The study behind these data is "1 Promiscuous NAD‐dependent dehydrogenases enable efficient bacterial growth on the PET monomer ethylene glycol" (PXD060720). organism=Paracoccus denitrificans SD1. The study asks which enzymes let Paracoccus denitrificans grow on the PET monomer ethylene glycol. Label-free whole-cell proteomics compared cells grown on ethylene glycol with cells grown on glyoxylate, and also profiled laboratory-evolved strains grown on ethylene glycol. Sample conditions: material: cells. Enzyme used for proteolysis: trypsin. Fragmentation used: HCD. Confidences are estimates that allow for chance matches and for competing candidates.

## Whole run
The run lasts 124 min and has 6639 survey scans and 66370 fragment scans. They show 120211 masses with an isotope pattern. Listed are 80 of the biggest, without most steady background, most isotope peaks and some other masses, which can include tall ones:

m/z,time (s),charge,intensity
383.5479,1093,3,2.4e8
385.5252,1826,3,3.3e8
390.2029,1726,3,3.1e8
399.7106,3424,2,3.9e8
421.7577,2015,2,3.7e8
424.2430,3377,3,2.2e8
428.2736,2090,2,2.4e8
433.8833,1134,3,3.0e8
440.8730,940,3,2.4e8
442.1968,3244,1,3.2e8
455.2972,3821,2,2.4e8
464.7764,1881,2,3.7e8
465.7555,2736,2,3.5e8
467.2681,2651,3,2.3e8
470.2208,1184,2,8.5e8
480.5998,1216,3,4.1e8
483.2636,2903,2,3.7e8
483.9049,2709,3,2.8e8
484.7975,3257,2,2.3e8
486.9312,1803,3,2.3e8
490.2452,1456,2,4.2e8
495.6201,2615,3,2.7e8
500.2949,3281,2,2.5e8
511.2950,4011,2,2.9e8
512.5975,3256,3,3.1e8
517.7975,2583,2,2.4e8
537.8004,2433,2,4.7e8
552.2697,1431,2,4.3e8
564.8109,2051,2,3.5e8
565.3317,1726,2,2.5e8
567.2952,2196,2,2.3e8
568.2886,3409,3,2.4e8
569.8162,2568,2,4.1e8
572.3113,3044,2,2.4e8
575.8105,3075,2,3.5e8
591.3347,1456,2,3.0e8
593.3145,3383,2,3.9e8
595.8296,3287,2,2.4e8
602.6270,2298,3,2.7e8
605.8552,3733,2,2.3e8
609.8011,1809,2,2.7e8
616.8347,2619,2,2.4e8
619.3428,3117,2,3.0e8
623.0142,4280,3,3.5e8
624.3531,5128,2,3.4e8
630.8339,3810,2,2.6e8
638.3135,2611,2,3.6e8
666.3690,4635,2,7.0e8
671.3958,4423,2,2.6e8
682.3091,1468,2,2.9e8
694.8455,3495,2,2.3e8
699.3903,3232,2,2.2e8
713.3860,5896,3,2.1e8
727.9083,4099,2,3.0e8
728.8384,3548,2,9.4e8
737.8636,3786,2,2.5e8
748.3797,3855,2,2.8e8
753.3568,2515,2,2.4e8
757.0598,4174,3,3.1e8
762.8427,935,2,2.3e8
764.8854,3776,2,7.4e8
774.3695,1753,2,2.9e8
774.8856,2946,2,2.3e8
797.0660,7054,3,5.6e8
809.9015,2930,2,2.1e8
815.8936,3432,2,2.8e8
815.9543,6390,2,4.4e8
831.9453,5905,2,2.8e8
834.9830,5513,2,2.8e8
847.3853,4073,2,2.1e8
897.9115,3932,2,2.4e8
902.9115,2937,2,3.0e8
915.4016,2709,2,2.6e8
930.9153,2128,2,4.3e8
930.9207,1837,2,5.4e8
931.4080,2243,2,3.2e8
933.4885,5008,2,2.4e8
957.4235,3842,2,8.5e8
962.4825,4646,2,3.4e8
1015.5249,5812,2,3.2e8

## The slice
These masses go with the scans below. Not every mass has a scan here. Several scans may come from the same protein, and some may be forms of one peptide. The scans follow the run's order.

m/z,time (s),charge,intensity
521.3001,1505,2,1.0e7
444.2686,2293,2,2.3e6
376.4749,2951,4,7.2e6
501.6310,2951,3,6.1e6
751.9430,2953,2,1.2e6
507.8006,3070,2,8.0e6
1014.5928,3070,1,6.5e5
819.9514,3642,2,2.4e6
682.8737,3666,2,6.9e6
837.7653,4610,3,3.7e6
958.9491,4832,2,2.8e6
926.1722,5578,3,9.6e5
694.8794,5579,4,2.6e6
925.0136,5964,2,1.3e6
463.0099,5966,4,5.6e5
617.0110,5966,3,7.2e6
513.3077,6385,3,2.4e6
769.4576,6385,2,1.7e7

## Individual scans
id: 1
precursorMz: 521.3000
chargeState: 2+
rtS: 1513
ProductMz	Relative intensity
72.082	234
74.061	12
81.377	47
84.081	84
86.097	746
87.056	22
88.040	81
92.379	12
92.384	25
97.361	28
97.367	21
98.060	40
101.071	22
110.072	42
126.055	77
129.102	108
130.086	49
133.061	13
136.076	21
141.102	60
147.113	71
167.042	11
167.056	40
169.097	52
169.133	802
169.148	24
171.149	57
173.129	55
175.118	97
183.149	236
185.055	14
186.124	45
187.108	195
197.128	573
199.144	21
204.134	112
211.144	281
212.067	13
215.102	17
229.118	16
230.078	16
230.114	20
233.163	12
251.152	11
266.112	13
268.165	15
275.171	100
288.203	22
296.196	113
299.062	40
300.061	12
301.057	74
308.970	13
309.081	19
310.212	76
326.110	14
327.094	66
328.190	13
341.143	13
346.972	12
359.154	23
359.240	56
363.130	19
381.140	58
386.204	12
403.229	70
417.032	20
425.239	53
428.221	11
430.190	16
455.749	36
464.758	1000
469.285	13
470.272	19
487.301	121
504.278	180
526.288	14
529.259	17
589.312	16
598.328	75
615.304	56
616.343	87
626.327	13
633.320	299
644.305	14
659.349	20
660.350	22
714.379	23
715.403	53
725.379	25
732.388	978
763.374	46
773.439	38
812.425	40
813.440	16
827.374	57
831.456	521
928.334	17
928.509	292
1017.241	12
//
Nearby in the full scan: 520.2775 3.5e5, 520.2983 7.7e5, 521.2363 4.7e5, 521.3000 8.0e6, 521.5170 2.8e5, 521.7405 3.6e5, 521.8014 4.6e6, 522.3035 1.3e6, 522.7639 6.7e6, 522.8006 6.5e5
Annotation: y1 at 147.113, y2 at 204.134, y3 at 275.171, y4 at 403.229, y5 at 504.278, y6 at 633.320, y7 at 732.388, y8 at 831.456, y9 at 928.509, y9²⁺ at 464.758, b2 at 211.144, b3 at 310.212, y1-H2O at 129.102, y1-NH3 at 130.086, y2-H2O at 186.124, y2-NH3 at 187.108, y4-NH3 at 386.204, y6-H2O at 615.304, y7-H2O at 714.379, y8-H2O at 813.440, y9-H2O²⁺ at 455.749, a2 at 183.149, internal-PV-CO at 169.133, internal-VV-CO at 171.149, internal-PV at 197.128, internal-VV at 199.144, internal-VE at 229.118, internal-TQ at 230.114, internal-PVV at 296.196, internal-ETQ-H2O at 341.143, internal-ETQ at 359.154, internal-PVVE at 425.239, internal-ETQA at 430.190, internal-PVVET at 526.288, imm(V) at 72.082, imm(T) at 74.061, imm(K-NH3) at 84.081, imm(L/I) at 86.097, imm(Q) at 101.071
Sequences that fit:
1. IPVVETQAGK [confident, 99%]

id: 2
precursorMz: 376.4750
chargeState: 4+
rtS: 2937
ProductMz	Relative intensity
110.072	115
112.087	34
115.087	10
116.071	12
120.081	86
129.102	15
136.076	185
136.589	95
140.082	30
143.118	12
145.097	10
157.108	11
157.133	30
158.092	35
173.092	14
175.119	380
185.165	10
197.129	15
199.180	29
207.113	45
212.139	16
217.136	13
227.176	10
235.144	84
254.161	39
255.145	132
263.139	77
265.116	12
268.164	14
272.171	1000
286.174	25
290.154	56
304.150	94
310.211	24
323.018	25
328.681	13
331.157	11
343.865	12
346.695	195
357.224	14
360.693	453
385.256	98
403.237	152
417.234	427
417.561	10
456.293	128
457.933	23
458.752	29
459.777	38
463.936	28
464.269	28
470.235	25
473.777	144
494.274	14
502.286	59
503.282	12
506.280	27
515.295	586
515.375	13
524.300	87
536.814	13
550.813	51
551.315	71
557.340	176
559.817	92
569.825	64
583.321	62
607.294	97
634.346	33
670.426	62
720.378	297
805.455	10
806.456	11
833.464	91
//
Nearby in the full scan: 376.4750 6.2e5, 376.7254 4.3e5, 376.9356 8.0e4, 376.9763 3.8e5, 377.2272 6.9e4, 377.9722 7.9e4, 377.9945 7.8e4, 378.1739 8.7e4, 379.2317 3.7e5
Annotation: y1 at 175.119, y2 at 272.171, y2²⁺ at 136.589, y3 at 385.256, y4 at 456.293, y5 at 557.340, y6 at 670.426, y12³⁺ at 463.936, b3 at 357.224, b5 at 583.321, b6 at 720.378, b6²⁺ at 360.693, b7 at 833.464, b7²⁺ at 417.234, b8²⁺ at 473.777, b9²⁺ at 524.300, b10²⁺ at 559.817, y1-H2O at 157.108, y1-NH3 at 158.092, y2-H2O at 254.161, y2-NH3 at 255.145, b9-H2O²⁺ at 515.295, b10-H2O²⁺ at 550.813, internal-TA-CO at 145.097, internal-TA at 173.092, internal-LL-CO at 199.180, internal-LL at 227.176, internal-LTA-H2O at 268.164, internal-LTA at 286.174, internal-SRPE at 470.235, imm(H) at 110.072, imm(R-NH3) at 112.087, y12³⁺ isotope at 464.269
Sequences that fit:
1. ISRPEHLLTALPR [confident, 99%]

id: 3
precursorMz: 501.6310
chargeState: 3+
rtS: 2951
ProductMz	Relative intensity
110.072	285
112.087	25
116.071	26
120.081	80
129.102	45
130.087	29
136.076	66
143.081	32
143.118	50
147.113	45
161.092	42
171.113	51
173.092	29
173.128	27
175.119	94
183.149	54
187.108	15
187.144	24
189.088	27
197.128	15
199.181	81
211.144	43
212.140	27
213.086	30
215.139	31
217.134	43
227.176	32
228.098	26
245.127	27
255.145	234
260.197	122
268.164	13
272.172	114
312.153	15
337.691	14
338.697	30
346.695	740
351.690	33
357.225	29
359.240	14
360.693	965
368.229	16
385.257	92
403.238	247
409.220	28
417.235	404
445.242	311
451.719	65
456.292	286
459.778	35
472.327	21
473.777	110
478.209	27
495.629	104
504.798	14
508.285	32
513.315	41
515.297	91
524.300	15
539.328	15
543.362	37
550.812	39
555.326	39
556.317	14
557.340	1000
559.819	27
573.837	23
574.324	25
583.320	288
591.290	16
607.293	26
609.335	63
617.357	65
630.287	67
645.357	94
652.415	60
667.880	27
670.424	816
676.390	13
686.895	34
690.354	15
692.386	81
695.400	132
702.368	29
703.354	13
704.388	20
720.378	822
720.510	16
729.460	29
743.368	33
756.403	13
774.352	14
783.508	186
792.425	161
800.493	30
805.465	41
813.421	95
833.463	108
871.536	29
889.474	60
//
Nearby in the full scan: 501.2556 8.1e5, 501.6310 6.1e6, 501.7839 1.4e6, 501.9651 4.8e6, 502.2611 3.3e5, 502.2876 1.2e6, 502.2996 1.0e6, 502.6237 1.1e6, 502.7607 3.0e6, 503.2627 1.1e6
Same neutral mass as scan 2, at another charge and at about the same time. Recurring here: that scan's b9²⁺, b10²⁺, y1, y2, y3, y4, y5 and y6.
Annotation: y1 at 175.119, y2 at 272.172, y3 at 385.257, y4 at 456.292, y5 at 557.340, y6 at 670.424, y7 at 783.508, y10²⁺ at 573.837, y12²⁺ at 695.400, b3 at 357.225, b5 at 583.320, b6 at 720.378, b6²⁺ at 360.693, b7 at 833.463, b7²⁺ at 417.235, b8²⁺ at 473.777, b9²⁺ at 524.300, b10²⁺ at 559.819, y2-NH3 at 255.145, y3-NH3 at 368.229, y5-H2O at 539.328, y6-H2O at 652.415, b6-H2O at 702.368, b6-NH3 at 703.354, b6-H2O²⁺ at 351.690, b9-H2O²⁺ at 515.297, b10-H2O²⁺ at 550.812, a2 at 173.128, a5 at 555.326, a6 at 692.386, a7 at 805.465, parent-H2O³⁺ at 495.629, internal-TA at 173.092, internal-LP-CO at 183.149, internal-LT-CO at 187.144, internal-LT-H2O at 197.128, internal-LL-CO at 199.181, internal-LP at 211.144, internal-LT at 215.139, internal-LL at 227.176, imm(H) at 110.072, imm(R-NH3) at 112.087
Sequences that fit:
1. ISRPEHLLTALPR [confident, 99%]

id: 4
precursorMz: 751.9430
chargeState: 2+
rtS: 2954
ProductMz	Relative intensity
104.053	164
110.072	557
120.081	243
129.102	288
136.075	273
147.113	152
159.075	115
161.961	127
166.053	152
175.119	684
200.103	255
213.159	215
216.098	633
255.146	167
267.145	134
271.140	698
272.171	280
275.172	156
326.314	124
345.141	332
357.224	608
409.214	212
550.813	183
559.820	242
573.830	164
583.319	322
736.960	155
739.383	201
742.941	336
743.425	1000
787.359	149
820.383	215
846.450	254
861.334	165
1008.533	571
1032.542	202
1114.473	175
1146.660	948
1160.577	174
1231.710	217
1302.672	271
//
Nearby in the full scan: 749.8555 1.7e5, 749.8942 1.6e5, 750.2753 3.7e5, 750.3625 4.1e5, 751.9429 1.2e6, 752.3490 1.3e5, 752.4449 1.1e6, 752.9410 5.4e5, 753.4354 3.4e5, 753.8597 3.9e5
The same neutral mass as scan 3, at another charge and at about the same time. Recurring here: scan 3's b3, b5, b10²⁺, y1, y2 and y10²⁺.
Annotation: y1 at 175.119, y2 at 272.171, y10 at 1146.660, y10²⁺ at 573.830, b3 at 357.224, b5 at 583.319, b10²⁺ at 559.820, b11 at 1231.710, y2-NH3 at 255.146, b10-H2O²⁺ at 550.813, parent-H2O²⁺ at 742.941, parent-NH3²⁺ at 743.425, imm(H) at 110.072
Sequences that fit:
1. ISRPEHLLTALPR [fairly confident, 90%]

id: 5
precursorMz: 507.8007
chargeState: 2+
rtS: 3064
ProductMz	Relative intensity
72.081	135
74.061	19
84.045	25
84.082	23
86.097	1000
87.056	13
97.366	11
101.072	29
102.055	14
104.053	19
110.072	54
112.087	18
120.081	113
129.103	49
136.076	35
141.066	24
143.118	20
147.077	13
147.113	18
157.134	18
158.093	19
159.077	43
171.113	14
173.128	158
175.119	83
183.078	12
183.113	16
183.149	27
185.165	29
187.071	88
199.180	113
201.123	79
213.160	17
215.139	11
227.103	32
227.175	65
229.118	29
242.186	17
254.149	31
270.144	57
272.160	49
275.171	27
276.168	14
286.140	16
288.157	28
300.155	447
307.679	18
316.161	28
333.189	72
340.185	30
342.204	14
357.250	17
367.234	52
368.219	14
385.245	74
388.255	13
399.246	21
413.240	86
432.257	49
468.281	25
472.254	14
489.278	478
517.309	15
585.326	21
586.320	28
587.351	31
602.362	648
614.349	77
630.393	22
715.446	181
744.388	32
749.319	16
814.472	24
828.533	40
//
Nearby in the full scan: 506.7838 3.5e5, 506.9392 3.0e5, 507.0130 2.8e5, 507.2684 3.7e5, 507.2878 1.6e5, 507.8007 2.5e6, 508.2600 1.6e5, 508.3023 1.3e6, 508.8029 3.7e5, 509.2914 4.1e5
Annotation: y1 at 175.119, y2 at 276.168, y3 at 333.189, y4 at 432.257, y5 at 489.278, y6 at 602.362, y7 at 715.446, y8 at 828.533, b2 at 187.071, b3 at 300.155, b4 at 413.240, y1-NH3 at 158.093, y3-NH3 at 316.161, y5-NH3 at 472.254, a2 at 159.077, a3 at 272.160, a4 at 385.245, internal-IG-CO at 143.118, internal-IG at 171.113, internal-LI-CO at 199.180, internal-DL-CO at 201.123, internal-LI at 227.175, internal-DL at 229.118, internal-DLI at 342.204, imm(V) at 72.081, imm(T) at 74.061, imm(L/I) at 86.097, imm(R-NH3) at 112.087
Sequences that fit:
1. ADLIIGVGTR [confident, 99%]

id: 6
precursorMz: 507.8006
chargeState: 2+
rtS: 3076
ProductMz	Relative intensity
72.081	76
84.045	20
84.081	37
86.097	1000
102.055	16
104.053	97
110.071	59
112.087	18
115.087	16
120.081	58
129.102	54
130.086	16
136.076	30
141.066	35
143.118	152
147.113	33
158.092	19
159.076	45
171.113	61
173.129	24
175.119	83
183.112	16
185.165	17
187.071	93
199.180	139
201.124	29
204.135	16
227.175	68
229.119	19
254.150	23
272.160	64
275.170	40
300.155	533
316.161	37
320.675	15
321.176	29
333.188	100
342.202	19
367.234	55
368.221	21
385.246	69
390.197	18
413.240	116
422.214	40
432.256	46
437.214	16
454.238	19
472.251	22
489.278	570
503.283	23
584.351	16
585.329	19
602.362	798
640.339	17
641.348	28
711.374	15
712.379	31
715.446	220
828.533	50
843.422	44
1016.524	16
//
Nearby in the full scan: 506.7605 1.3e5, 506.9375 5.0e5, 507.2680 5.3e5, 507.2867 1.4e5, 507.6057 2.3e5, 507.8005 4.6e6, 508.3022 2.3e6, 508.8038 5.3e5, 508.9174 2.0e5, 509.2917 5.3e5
The same precursor as scan 5 and at about the same time. Shared peaks include that scan's b4, y1, y3, y4, y5, y6, y7 and y8.
Annotation: y1 at 175.119, y3 at 333.188, y4 at 432.256, y5 at 489.278, y6 at 602.362, y7 at 715.446, y8 at 828.533, b2 at 187.071, b3 at 300.155, b4 at 413.240, y1-NH3 at 158.092, y3-NH3 at 316.161, y5-NH3 at 472.251, y6-H2O at 584.351, a2 at 159.076, a3 at 272.160, a4 at 385.246, internal-IG-CO at 143.118, internal-IG at 171.113, internal-LI-CO at 199.180, internal-DL-CO at 201.124, internal-LI at 227.175, internal-DL at 229.119, internal-DLI at 342.202, imm(V) at 72.081, imm(L/I) at 86.097, imm(R-NH3) at 112.087
Sequences that fit:
1. ADLIIGVGTR [confident, 99%]

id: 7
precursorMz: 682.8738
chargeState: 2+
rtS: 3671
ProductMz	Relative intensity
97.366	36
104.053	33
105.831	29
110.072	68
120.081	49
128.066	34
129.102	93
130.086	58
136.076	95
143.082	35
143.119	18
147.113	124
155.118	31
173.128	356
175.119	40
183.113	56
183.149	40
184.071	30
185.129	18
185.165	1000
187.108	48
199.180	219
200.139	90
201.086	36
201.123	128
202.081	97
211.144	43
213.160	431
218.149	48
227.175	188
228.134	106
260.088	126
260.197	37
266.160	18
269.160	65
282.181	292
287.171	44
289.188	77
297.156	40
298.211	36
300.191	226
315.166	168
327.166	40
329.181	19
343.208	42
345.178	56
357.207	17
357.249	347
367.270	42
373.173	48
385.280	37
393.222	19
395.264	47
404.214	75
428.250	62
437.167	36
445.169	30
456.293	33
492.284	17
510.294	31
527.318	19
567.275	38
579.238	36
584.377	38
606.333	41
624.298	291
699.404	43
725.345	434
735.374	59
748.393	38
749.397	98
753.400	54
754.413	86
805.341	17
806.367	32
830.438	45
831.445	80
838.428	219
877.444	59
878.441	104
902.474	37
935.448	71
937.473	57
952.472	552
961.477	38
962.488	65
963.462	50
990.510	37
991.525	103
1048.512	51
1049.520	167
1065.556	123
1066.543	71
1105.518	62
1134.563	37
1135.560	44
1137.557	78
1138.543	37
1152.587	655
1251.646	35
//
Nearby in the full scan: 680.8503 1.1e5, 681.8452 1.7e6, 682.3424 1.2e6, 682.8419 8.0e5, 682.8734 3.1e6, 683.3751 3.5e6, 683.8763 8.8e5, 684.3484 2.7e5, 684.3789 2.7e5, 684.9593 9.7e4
Annotation: y1 at 147.113, y2 at 218.149, y3 at 289.188, y4 at 404.214, y5 at 567.275, y6 at 624.298, y7 at 725.345, y8 at 838.428, y9 at 952.472, y10 at 1065.556, y11 at 1152.587, y12 at 1251.646, b2 at 213.160, b3 at 300.191, b5 at 527.318, y1-H2O at 129.102, y1-NH3 at 130.086, y2-H2O at 200.139, y2-NH3 at 201.123, y9-NH3 at 935.448, y11-NH3 at 1135.560, b3-H2O at 282.181, b4-H2O at 395.264, b5-NH3 at 510.294, a2 at 185.165, internal-AA at 143.082, internal-VS at 187.108, internal-IN at 228.134, internal-SIN-H2O at 297.156, internal-SIN at 315.166, internal-NLT at 329.181, internal-SINL at 428.250, internal-TGYD at 437.167, imm(Y) at 136.076
Sequences that fit:
1. LVSINLTGYDAAK [confident, 99%]
Probably co-isolated: SDGLLEYEIPAR, charge 2, m/z 681.85; its peaks: y1 at 175.119, b3 at 260.088, y3 at 343.208, b4 at 373.173, y4 at 456.293, y6 at 748.393, y7 at 877.444

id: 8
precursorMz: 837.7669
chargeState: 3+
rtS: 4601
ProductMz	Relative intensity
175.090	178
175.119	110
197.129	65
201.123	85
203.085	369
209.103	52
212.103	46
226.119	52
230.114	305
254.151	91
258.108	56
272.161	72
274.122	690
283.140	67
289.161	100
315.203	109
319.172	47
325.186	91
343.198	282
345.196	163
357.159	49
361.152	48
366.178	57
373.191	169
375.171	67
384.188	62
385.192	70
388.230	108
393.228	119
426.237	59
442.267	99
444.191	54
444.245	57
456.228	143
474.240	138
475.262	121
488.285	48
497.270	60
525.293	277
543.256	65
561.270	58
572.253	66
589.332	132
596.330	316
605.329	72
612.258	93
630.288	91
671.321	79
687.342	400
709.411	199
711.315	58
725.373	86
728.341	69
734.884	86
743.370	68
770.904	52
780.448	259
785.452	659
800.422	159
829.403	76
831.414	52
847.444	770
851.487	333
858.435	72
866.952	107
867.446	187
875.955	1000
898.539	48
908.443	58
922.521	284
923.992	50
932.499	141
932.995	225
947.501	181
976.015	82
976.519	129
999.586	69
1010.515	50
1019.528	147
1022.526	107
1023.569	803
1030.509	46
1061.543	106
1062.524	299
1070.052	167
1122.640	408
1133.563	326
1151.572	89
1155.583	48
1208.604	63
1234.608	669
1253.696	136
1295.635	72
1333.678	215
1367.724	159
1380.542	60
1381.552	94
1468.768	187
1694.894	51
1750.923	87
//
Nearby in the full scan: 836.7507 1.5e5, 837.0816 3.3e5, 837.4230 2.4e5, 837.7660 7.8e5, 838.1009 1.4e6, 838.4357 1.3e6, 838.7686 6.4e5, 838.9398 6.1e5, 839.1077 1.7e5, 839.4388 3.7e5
Annotation: y1 at 175.119, y2 at 289.161, y3 at 388.230, y4 at 525.293, y5 at 596.330, y6 at 709.411, y7 at 780.448, y8 at 851.487, y9 at 922.521, y10 at 1023.569, y11 at 1122.640, y13 at 1367.724, y14 at 1468.768, y14²⁺ at 734.884, y17²⁺ at 847.444, y18²⁺ at 875.955, y19²⁺ at 932.499, y20²⁺ at 976.015, y21²⁺ at 1019.528, y22²⁺ at 1070.052, b2 at 203.085, b3 at 274.122, b4 at 373.191, b5 at 474.240, b6 at 561.270, b23²⁺ at 1062.524, y18-H2O²⁺ at 866.952, y18-NH3²⁺ at 867.446, y19-NH3²⁺ at 923.992, y21-H2O²⁺ at 1010.515, y22-NH3²⁺ at 1061.543, b5-H2O at 456.228, b6-H2O at 543.256, b7-H2O at 630.288, b8-H2O at 743.370, a2 at 175.090, a4 at 345.196, internal-VT at 201.123, internal-AH at 209.103, internal-GPG at 212.103, internal-PGA at 226.119, internal-GAT at 230.114, internal-AVT-H2O at 254.151, internal-AVT at 272.161, internal-GPGA at 283.140, internal-IGPG at 325.186, internal-VTAA at 343.198, internal-PGATNM at 572.253, y19²⁺ isotope at 932.995, y20²⁺ isotope at 976.519
Sequences that fit:
1. AMAVTSSIGPGATNMVTAAALAHVNR [confident, 99%]

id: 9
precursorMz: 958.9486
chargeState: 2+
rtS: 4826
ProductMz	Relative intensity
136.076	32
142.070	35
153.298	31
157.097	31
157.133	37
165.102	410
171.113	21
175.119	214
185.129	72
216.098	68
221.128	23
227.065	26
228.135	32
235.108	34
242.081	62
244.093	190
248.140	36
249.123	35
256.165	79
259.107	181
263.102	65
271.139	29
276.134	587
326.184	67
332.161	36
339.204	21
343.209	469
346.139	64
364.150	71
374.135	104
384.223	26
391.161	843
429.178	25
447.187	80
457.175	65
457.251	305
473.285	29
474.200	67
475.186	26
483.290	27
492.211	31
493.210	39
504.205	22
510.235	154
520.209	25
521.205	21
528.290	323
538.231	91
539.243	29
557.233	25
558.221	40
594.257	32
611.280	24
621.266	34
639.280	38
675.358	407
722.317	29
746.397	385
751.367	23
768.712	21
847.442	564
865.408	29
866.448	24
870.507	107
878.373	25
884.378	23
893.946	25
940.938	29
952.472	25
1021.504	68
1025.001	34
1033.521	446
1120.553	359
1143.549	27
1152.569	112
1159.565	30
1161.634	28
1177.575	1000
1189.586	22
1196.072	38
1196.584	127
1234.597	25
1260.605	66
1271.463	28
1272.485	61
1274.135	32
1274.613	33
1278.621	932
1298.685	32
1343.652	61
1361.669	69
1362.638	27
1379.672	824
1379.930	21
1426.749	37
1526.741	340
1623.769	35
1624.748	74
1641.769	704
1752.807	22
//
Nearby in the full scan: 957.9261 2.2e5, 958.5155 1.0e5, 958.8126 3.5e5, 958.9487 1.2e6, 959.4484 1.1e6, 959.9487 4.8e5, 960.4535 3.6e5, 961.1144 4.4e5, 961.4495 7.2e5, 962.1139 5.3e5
Annotation: y1 at 175.119, y3 at 343.209, y4 at 457.251, y5 at 528.290, y6 at 675.358, y7 at 746.397, y8 at 847.442, y9 at 1033.521, y10 at 1120.553, y11 at 1177.575, y12 at 1278.621, y13 at 1379.672, y14 at 1526.741, y15 at 1641.769, b2 at 276.134, b3 at 391.161, b4 at 538.231, b5 at 639.280, b8 at 884.378, y3-NH3 at 326.184, y11-H2O at 1159.565, y12-H2O at 1260.605, y13-H2O at 1361.669, y13-NH3 at 1362.638, y15-H2O at 1623.769, y15-NH3 at 1624.748, y16-NH3 at 1752.807, b2-NH3 at 259.107, b3-NH3 at 374.135, b4-NH3 at 521.205, b5-H2O at 621.266, b6-H2O at 722.317, a2 at 248.140, a4 at 510.235, a5 at 611.280, internal-QD-CO at 216.098, internal-FT-CO at 221.128, internal-DF-CO at 235.108, internal-QD at 244.093, internal-FT at 249.123, internal-DF at 263.102, internal-DFT-H2O at 346.139, internal-DFT at 364.150, internal-QDFT at 492.211
Sequences that fit:
1. FQDFTTGSWTAFANPAR [confident, 99%]
Probably co-isolated: ALAAGVSPGTFDSAMAGAHYQPSIVALDR, charge 3, m/z 958.48; its peaks: b2 at 185.129, b3 at 256.165, b5 at 384.223, b6 at 483.290, y8 at 870.507, y10 at 1161.634, y11 at 1298.685, y13 at 1426.749

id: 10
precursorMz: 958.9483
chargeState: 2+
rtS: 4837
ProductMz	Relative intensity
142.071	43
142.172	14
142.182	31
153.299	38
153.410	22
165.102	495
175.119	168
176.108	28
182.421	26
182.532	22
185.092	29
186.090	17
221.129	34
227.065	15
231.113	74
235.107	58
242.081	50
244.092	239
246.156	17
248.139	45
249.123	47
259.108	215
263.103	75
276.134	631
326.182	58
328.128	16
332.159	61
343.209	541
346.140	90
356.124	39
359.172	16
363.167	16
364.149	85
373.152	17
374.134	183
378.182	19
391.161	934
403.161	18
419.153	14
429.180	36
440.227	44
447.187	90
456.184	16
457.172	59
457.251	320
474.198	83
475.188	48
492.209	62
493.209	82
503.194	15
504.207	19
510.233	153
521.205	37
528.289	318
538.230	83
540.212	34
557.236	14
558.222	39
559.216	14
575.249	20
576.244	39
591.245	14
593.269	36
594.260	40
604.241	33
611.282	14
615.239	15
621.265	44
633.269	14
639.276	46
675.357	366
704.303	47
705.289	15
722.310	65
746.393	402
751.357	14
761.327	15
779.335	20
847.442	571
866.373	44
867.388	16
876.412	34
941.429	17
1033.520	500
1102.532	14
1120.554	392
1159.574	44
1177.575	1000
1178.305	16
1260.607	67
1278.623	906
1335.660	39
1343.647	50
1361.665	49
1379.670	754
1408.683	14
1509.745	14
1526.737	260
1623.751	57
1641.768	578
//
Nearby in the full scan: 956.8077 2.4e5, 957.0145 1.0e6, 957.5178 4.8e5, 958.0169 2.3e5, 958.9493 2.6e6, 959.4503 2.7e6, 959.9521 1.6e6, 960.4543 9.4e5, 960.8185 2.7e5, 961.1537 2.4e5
The same precursor as scan 9 and at about the same time. Recurring here: that scan's y8, y9, y10, y11, y12, y13, y14 and y15.
Annotation: y1 at 175.119, y2 at 246.156, y3 at 343.209, y4 at 457.251, y5 at 528.289, y6 at 675.357, y7 at 746.393, y8 at 847.442, y9 at 1033.520, y10 at 1120.554, y11 at 1177.575, y12 at 1278.623, y13 at 1379.670, y14 at 1526.737, y15 at 1641.768, b2 at 276.134, b3 at 391.161, b4 at 538.230, b5 at 639.276, y3-NH3 at 326.182, y4-NH3 at 440.227, y10-H2O at 1102.532, y11-H2O at 1159.574, y12-H2O at 1260.607, y13-H2O at 1361.665, y15-H2O at 1623.751, y16-H2O²⁺ at 876.412, b2-NH3 at 259.108, b3-H2O at 373.152, b3-NH3 at 374.134, b4-NH3 at 521.205, b5-H2O at 621.265, b6-H2O at 722.310, b7-H2O at 779.335, b8-H2O at 866.373, a2 at 248.139, a3 at 363.167, a4 at 510.233, a5 at 611.282, internal-FT-CO at 221.129, internal-FT-H2O at 231.113, internal-DF-CO at 235.107, internal-QD at 244.092, internal-FT at 249.123, internal-DF at 263.103, internal-DFT-H2O at 346.140, internal-WTA at 359.172, internal-DFT at 364.149, internal-QDFT at 492.209
Sequences that fit:
1. FQDFTTGSWTAFANPAR [confident, 99%]

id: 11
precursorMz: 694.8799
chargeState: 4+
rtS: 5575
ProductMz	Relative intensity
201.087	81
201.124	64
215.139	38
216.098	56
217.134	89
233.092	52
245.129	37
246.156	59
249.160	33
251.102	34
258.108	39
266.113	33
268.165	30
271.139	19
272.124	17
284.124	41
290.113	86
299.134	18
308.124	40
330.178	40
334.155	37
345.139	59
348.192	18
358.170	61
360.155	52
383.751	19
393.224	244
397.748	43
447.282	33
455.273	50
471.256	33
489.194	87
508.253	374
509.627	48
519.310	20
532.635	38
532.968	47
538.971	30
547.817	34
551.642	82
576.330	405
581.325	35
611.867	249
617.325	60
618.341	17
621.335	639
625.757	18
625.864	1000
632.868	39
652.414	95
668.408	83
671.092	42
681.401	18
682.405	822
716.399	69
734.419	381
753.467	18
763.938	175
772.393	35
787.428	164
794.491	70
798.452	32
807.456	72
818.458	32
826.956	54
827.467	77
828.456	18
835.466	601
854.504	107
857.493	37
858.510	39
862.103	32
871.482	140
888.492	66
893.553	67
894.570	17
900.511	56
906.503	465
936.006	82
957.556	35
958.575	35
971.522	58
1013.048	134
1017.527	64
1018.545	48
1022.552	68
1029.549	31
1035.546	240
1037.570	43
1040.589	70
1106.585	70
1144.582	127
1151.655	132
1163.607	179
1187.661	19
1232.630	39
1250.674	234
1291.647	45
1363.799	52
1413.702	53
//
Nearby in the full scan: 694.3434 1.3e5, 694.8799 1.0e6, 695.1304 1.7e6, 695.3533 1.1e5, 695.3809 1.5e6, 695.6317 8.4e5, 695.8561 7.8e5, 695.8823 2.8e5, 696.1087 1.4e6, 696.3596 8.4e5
Annotation: y2 at 246.156, y3 at 393.224, y4 at 508.253, y5 at 621.335, y6 at 734.419, y7 at 835.466, y8 at 906.503, y9 at 1035.546, y10 at 1106.585, y11 at 1163.607, y13 at 1413.702, b6 at 681.401, b7 at 794.491, b7²⁺ at 397.748, b8 at 893.553, b8²⁺ at 447.282, b10²⁺ at 519.310, b11²⁺ at 547.817, b12 at 1151.655, b12²⁺ at 576.330, b13²⁺ at 625.864, b14 at 1363.799, b14²⁺ at 682.405, b14³⁺ at 455.273, b15²⁺ at 763.938, b15³⁺ at 509.627, b16²⁺ at 807.456, b18²⁺ at 871.482, b18³⁺ at 581.325, b19²⁺ at 936.006, b20²⁺ at 971.522, y8-H2O at 888.492, y9-H2O at 1017.527, y12-H2O at 1232.630, b16-H2O²⁺ at 798.452, b17-H2O²⁺ at 826.956, b21-H2O²⁺ at 1013.048, internal-AE at 201.087, internal-TL at 215.139, internal-SGA at 216.098, internal-YS-H2O at 233.092, internal-YS at 251.102, internal-GAE at 258.108, internal-GGGV at 271.139, internal-AEA at 272.124, internal-YSG-H2O at 290.113, internal-YSG at 308.124, internal-SGAE at 345.139
Sequences that fit:
1. KAERPVIVSGGGVIYSGAEATLLDFAR [confident, 99%]

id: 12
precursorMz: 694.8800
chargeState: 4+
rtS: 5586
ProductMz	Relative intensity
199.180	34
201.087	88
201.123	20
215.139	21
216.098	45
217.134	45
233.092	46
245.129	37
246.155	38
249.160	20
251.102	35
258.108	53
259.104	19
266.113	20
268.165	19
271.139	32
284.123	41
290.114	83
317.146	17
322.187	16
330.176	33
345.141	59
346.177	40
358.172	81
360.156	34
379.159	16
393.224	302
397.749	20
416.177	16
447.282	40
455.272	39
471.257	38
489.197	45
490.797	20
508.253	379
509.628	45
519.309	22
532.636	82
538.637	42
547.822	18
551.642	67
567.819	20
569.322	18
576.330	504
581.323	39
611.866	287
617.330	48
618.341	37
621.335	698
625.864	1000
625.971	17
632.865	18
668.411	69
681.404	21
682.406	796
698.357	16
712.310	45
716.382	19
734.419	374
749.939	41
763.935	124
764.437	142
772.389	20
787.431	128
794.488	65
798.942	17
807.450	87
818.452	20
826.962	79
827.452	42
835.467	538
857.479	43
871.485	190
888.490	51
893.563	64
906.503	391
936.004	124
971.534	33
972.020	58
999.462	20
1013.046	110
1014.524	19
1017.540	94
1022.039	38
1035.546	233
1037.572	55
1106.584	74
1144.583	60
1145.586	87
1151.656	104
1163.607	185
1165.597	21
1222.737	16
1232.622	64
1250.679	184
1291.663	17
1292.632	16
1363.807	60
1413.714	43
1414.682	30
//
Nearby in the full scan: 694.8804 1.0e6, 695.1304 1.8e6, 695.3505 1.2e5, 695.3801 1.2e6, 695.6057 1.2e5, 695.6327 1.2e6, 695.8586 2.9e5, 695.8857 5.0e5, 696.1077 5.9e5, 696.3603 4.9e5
The same precursor as scan 11 and at about the same time. The peaks in common include that scan's y5, y6, y7, y8, y9, y10, y11 and y13.
Annotation: y2 at 246.155, y3 at 393.224, y4 at 508.253, y5 at 621.335, y6 at 734.419, y7 at 835.467, y8 at 906.503, y9 at 1035.546, y10 at 1106.584, y11 at 1163.607, y13 at 1413.714, b6 at 681.404, b7 at 794.488, b7²⁺ at 397.749, b8 at 893.563, b8²⁺ at 447.282, b9²⁺ at 490.797, b10²⁺ at 519.309, b11²⁺ at 547.822, b12 at 1151.656, b12²⁺ at 576.330, b13²⁺ at 625.864, b14 at 1363.807, b14²⁺ at 682.406, b14³⁺ at 455.272, b15²⁺ at 763.935, b15³⁺ at 509.628, b16²⁺ at 807.450, b16³⁺ at 538.637, b18²⁺ at 871.485, b18³⁺ at 581.323, b19²⁺ at 936.004, b21²⁺ at 1022.039, y8-H2O at 888.490, y9-H2O at 1017.540, y11-H2O at 1145.586, y12-H2O at 1232.622, b12-NH3²⁺ at 567.819, b16-NH3²⁺ at 798.942, b17-H2O²⁺ at 826.962, b17-NH3²⁺ at 827.452, b21-H2O²⁺ at 1013.046, internal-AE at 201.087, internal-TL at 215.139, internal-SGA at 216.098, internal-YS-H2O at 233.092, internal-YS at 251.102, internal-GAE at 258.108, internal-SGGG at 259.104, internal-GGGV at 271.139, internal-SGAE at 345.141, internal-YSGA at 379.159, b15²⁺ isotope at 764.437
Sequences that fit:
1. KAERPVIVSGGGVIYSGAEATLLDFAR [confident, 99%]

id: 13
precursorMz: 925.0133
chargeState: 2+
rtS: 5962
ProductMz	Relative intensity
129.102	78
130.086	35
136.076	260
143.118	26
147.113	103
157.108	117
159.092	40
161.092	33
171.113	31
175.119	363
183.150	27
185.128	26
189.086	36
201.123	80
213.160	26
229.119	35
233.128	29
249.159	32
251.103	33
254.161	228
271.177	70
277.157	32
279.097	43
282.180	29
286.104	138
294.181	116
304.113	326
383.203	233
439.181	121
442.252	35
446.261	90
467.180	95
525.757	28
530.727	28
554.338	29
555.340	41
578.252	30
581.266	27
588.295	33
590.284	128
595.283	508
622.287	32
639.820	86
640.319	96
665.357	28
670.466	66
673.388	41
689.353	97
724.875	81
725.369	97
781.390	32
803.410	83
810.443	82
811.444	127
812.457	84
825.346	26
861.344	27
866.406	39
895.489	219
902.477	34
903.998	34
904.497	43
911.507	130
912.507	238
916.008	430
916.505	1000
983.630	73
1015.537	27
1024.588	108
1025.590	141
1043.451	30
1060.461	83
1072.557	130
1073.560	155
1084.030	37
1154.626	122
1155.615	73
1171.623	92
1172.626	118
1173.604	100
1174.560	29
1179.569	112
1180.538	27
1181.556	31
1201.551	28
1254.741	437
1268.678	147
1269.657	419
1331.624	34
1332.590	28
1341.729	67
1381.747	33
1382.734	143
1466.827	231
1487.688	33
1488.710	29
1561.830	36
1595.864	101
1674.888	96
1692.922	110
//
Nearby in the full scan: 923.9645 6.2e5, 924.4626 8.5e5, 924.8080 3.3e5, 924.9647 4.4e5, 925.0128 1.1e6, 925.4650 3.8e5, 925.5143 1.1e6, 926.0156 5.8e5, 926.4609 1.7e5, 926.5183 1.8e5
Annotation: y1 at 175.119, y6 at 670.466, y9 at 983.630, y12 at 1254.741, y14 at 1466.827, y15 at 1595.864, y16 at 1692.922, b2 at 254.161, b3 at 383.203, b5 at 595.283, b8 at 866.406, b10²⁺ at 525.757, b11 at 1179.569, b11²⁺ at 590.284, b12²⁺ at 639.820, b13²⁺ at 689.353, b14²⁺ at 724.875, b15 at 1561.830, b16 at 1674.888, y1-H2O at 157.108, y2-NH3 at 271.177, b5-NH3 at 578.252, parent-H2O²⁺ at 916.008, parent-NH3²⁺ at 916.505, internal-VA-CO at 143.118, internal-VA at 171.113, internal-LA at 185.128, internal-EV-CO at 201.123, internal-EV at 229.119, internal-PEPD at 439.181, b12²⁺ isotope at 640.319
Sequences that fit:
1. RPEPDAAELAEVVALIR [confident, 99%]
Probably co-isolated: TSDYLNELTGAQLFFK, charge 2, m/z 923.96; its peaks: y1 at 147.113, b2 at 189.086, y2 at 294.181, b3 at 304.113, b4 at 467.180, y4 at 554.338, y9 at 1024.588

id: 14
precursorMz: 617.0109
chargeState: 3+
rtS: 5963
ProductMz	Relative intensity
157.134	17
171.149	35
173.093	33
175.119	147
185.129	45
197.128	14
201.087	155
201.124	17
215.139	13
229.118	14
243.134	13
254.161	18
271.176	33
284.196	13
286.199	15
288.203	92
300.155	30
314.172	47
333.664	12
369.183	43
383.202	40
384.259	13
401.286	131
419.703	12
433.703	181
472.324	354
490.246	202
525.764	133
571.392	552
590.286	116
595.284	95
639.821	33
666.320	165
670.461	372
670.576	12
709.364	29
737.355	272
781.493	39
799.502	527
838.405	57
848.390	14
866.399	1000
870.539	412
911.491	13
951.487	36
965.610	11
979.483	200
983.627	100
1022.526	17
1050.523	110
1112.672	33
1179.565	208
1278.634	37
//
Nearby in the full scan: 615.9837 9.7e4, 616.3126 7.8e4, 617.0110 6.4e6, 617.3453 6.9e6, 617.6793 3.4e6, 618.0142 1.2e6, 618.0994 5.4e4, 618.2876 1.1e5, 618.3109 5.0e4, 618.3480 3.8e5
The same neutral mass as scan 13, in a different charge state and at about the same time. The peaks in common include that scan's b8, b10²⁺, b11, b11²⁺, b12²⁺, y1, y6 and y9.
Annotation: y1 at 175.119, y2 at 288.203, y3 at 401.286, y4 at 472.324, y5 at 571.392, y5²⁺ at 286.199, y6 at 670.461, y7 at 799.502, y8 at 870.539, y9 at 983.627, y10 at 1112.672, b2 at 254.161, b3 at 383.202, b5 at 595.284, b6 at 666.320, b6²⁺ at 333.664, b7 at 737.355, b7²⁺ at 369.183, b8 at 866.399, b8²⁺ at 433.703, b9 at 979.483, b9²⁺ at 490.246, b10 at 1050.523, b10²⁺ at 525.764, b11 at 1179.565, b11²⁺ at 590.286, b12 at 1278.634, b12²⁺ at 639.821, y2-NH3 at 271.176, y3-NH3 at 384.259, y7-H2O at 781.493, y9-H2O at 965.610, b8-H2O at 848.390, a7 at 709.364, a8 at 838.405, a9 at 951.487, a10 at 1022.526, internal-LA-CO at 157.134, internal-AE-CO at 173.093, internal-LA at 185.129, internal-AE at 201.087, internal-EV-CO at 201.124, internal-EL-CO at 215.139, internal-EV at 229.118, internal-EL at 243.134, internal-VAL at 284.196, internal-AEV at 300.155, internal-AEL at 314.172
Sequences that fit:
1. RPEPDAAELAEVVALIR [confident, 99%]

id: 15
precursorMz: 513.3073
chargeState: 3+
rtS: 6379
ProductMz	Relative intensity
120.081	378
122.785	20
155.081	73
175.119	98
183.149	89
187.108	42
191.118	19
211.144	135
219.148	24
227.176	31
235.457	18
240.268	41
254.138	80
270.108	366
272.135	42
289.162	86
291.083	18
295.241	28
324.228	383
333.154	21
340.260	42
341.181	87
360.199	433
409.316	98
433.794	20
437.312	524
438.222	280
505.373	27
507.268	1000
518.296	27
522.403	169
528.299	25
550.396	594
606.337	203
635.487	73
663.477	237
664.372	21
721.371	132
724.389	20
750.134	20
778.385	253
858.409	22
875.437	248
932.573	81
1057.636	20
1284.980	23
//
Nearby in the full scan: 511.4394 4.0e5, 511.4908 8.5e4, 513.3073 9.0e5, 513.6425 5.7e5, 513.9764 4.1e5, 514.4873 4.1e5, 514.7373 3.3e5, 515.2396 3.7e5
Annotation: y1 at 175.119, y2 at 289.162, y3 at 360.199, y4 at 507.268, y4²⁺ at 254.138, y5 at 606.337, y7 at 778.385, y8 at 875.437, y8²⁺ at 438.222, b2 at 211.144, b3 at 324.228, b4 at 437.312, b5 at 550.396, b6 at 663.477, b9 at 932.573, y2-NH3 at 272.135, y8-NH3 at 858.409, a2 at 183.149, a4 at 409.316, a5 at 522.403, a6 at 635.487, internal-PG at 155.081, internal-LL at 227.176, internal-PGD at 270.108, internal-FAN at 333.154, internal-LLL at 340.260, imm(F) at 120.081
Sequences that fit:
1. LPLLLIPGDVFANR [confident, 99%]

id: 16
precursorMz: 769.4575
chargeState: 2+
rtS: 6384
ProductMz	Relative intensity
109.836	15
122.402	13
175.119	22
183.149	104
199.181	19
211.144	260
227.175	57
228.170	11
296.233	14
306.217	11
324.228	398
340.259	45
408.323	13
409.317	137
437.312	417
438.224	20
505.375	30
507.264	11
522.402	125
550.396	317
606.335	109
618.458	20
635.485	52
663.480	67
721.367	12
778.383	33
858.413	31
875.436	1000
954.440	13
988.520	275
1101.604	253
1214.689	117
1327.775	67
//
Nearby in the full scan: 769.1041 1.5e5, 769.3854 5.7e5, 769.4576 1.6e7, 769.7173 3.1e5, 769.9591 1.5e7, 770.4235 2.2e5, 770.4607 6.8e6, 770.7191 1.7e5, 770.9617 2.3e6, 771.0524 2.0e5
Same neutral mass as scan 15, in a different charge state and at about the same time. Shared peaks include scan 15's b5, b6, y1, y4, y5, y7, y8 and y8²⁺.
Annotation: y1 at 175.119, y4 at 507.264, y5 at 606.335, y6 at 721.367, y7 at 778.383, y8 at 875.436, y8²⁺ at 438.224, y9 at 988.520, y10 at 1101.604, y11 at 1214.689, y12 at 1327.775, b2 at 211.144, b3 at 324.228, b4 at 437.312, b5 at 550.396, b6 at 663.480, y8-NH3 at 858.413, b3-H2O at 306.217, a2 at 183.149, a3 at 296.233, a4 at 409.317, a5 at 522.402, a6 at 635.485, internal-LL-CO at 199.181, internal-LL at 227.175, internal-LLL at 340.259
Sequences that fit:
1. LPLLLIPGDVFANR [confident, 99%]

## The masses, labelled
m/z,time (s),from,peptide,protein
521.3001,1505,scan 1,IPVVETQAGK,"3D-(3,5/4)-trihydroxycyclohexane-1,2-dione hydrolase (A1B2M8)"
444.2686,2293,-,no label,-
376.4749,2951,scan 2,ISRPEHLLTALPR,"3D-(3,5/4)-trihydroxycyclohexane-1,2-dione hydrolase (A1B2M8)"
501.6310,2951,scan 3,ISRPEHLLTALPR,"3D-(3,5/4)-trihydroxycyclohexane-1,2-dione hydrolase (A1B2M8)"
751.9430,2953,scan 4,ISRPEHLLTALPR,"3D-(3,5/4)-trihydroxycyclohexane-1,2-dione hydrolase (A1B2M8)"
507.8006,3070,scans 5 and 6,ADLIIGVGTR,"3D-(3,5/4)-trihydroxycyclohexane-1,2-dione hydrolase (A1B2M8)"
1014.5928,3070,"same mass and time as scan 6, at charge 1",ADLIIGVGTR,"3D-(3,5/4)-trihydroxycyclohexane-1,2-dione hydrolase (A1B2M8)"
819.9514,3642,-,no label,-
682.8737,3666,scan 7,LVSINLTGYDAAK,"3D-(3,5/4)-trihydroxycyclohexane-1,2-dione hydrolase (A1B2M8)"
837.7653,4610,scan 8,AMAVTSSIGPGATNMVTAAALAHVNR,"3D-(3,5/4)-trihydroxycyclohexane-1,2-dione hydrolase (A1B2M8)"
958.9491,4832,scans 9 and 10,FQDFTTGSWTAFANPAR,"3D-(3,5/4)-trihydroxycyclohexane-1,2-dione hydrolase (A1B2M8)"
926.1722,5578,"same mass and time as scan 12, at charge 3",KAERPVIVSGGGVIYSGAEATLLDFAR,"3D-(3,5/4)-trihydroxycyclohexane-1,2-dione hydrolase (A1B2M8)"
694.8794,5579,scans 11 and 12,KAERPVIVSGGGVIYSGAEATLLDFAR,"3D-(3,5/4)-trihydroxycyclohexane-1,2-dione hydrolase (A1B2M8)"
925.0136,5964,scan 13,RPEPDAAELAEVVALIR,"3D-(3,5/4)-trihydroxycyclohexane-1,2-dione hydrolase (A1B2M8)"
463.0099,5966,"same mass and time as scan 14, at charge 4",RPEPDAAELAEVVALIR,"3D-(3,5/4)-trihydroxycyclohexane-1,2-dione hydrolase (A1B2M8)"
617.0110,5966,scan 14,RPEPDAAELAEVVALIR,"3D-(3,5/4)-trihydroxycyclohexane-1,2-dione hydrolase (A1B2M8)"
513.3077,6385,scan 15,LPLLLIPGDVFANR,"3D-(3,5/4)-trihydroxycyclohexane-1,2-dione hydrolase (A1B2M8)"
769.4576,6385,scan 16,LPLLLIPGDVFANR,"3D-(3,5/4)-trihydroxycyclohexane-1,2-dione hydrolase (A1B2M8)"

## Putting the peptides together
- Scans 1, 2, 3, 4, 5, 6, 7, 8, 9, 10, 11, 12, 13, 14, 15 and 16: 9 peptides of 3D-(3,5/4)-trihydroxycyclohexane-1,2-dione hydrolase (Pden_1675, A1B2M8). These scans cover residues 82-121, 154-166, 209-252, 256-265, 294-320 and 322-334 of its 609 residues.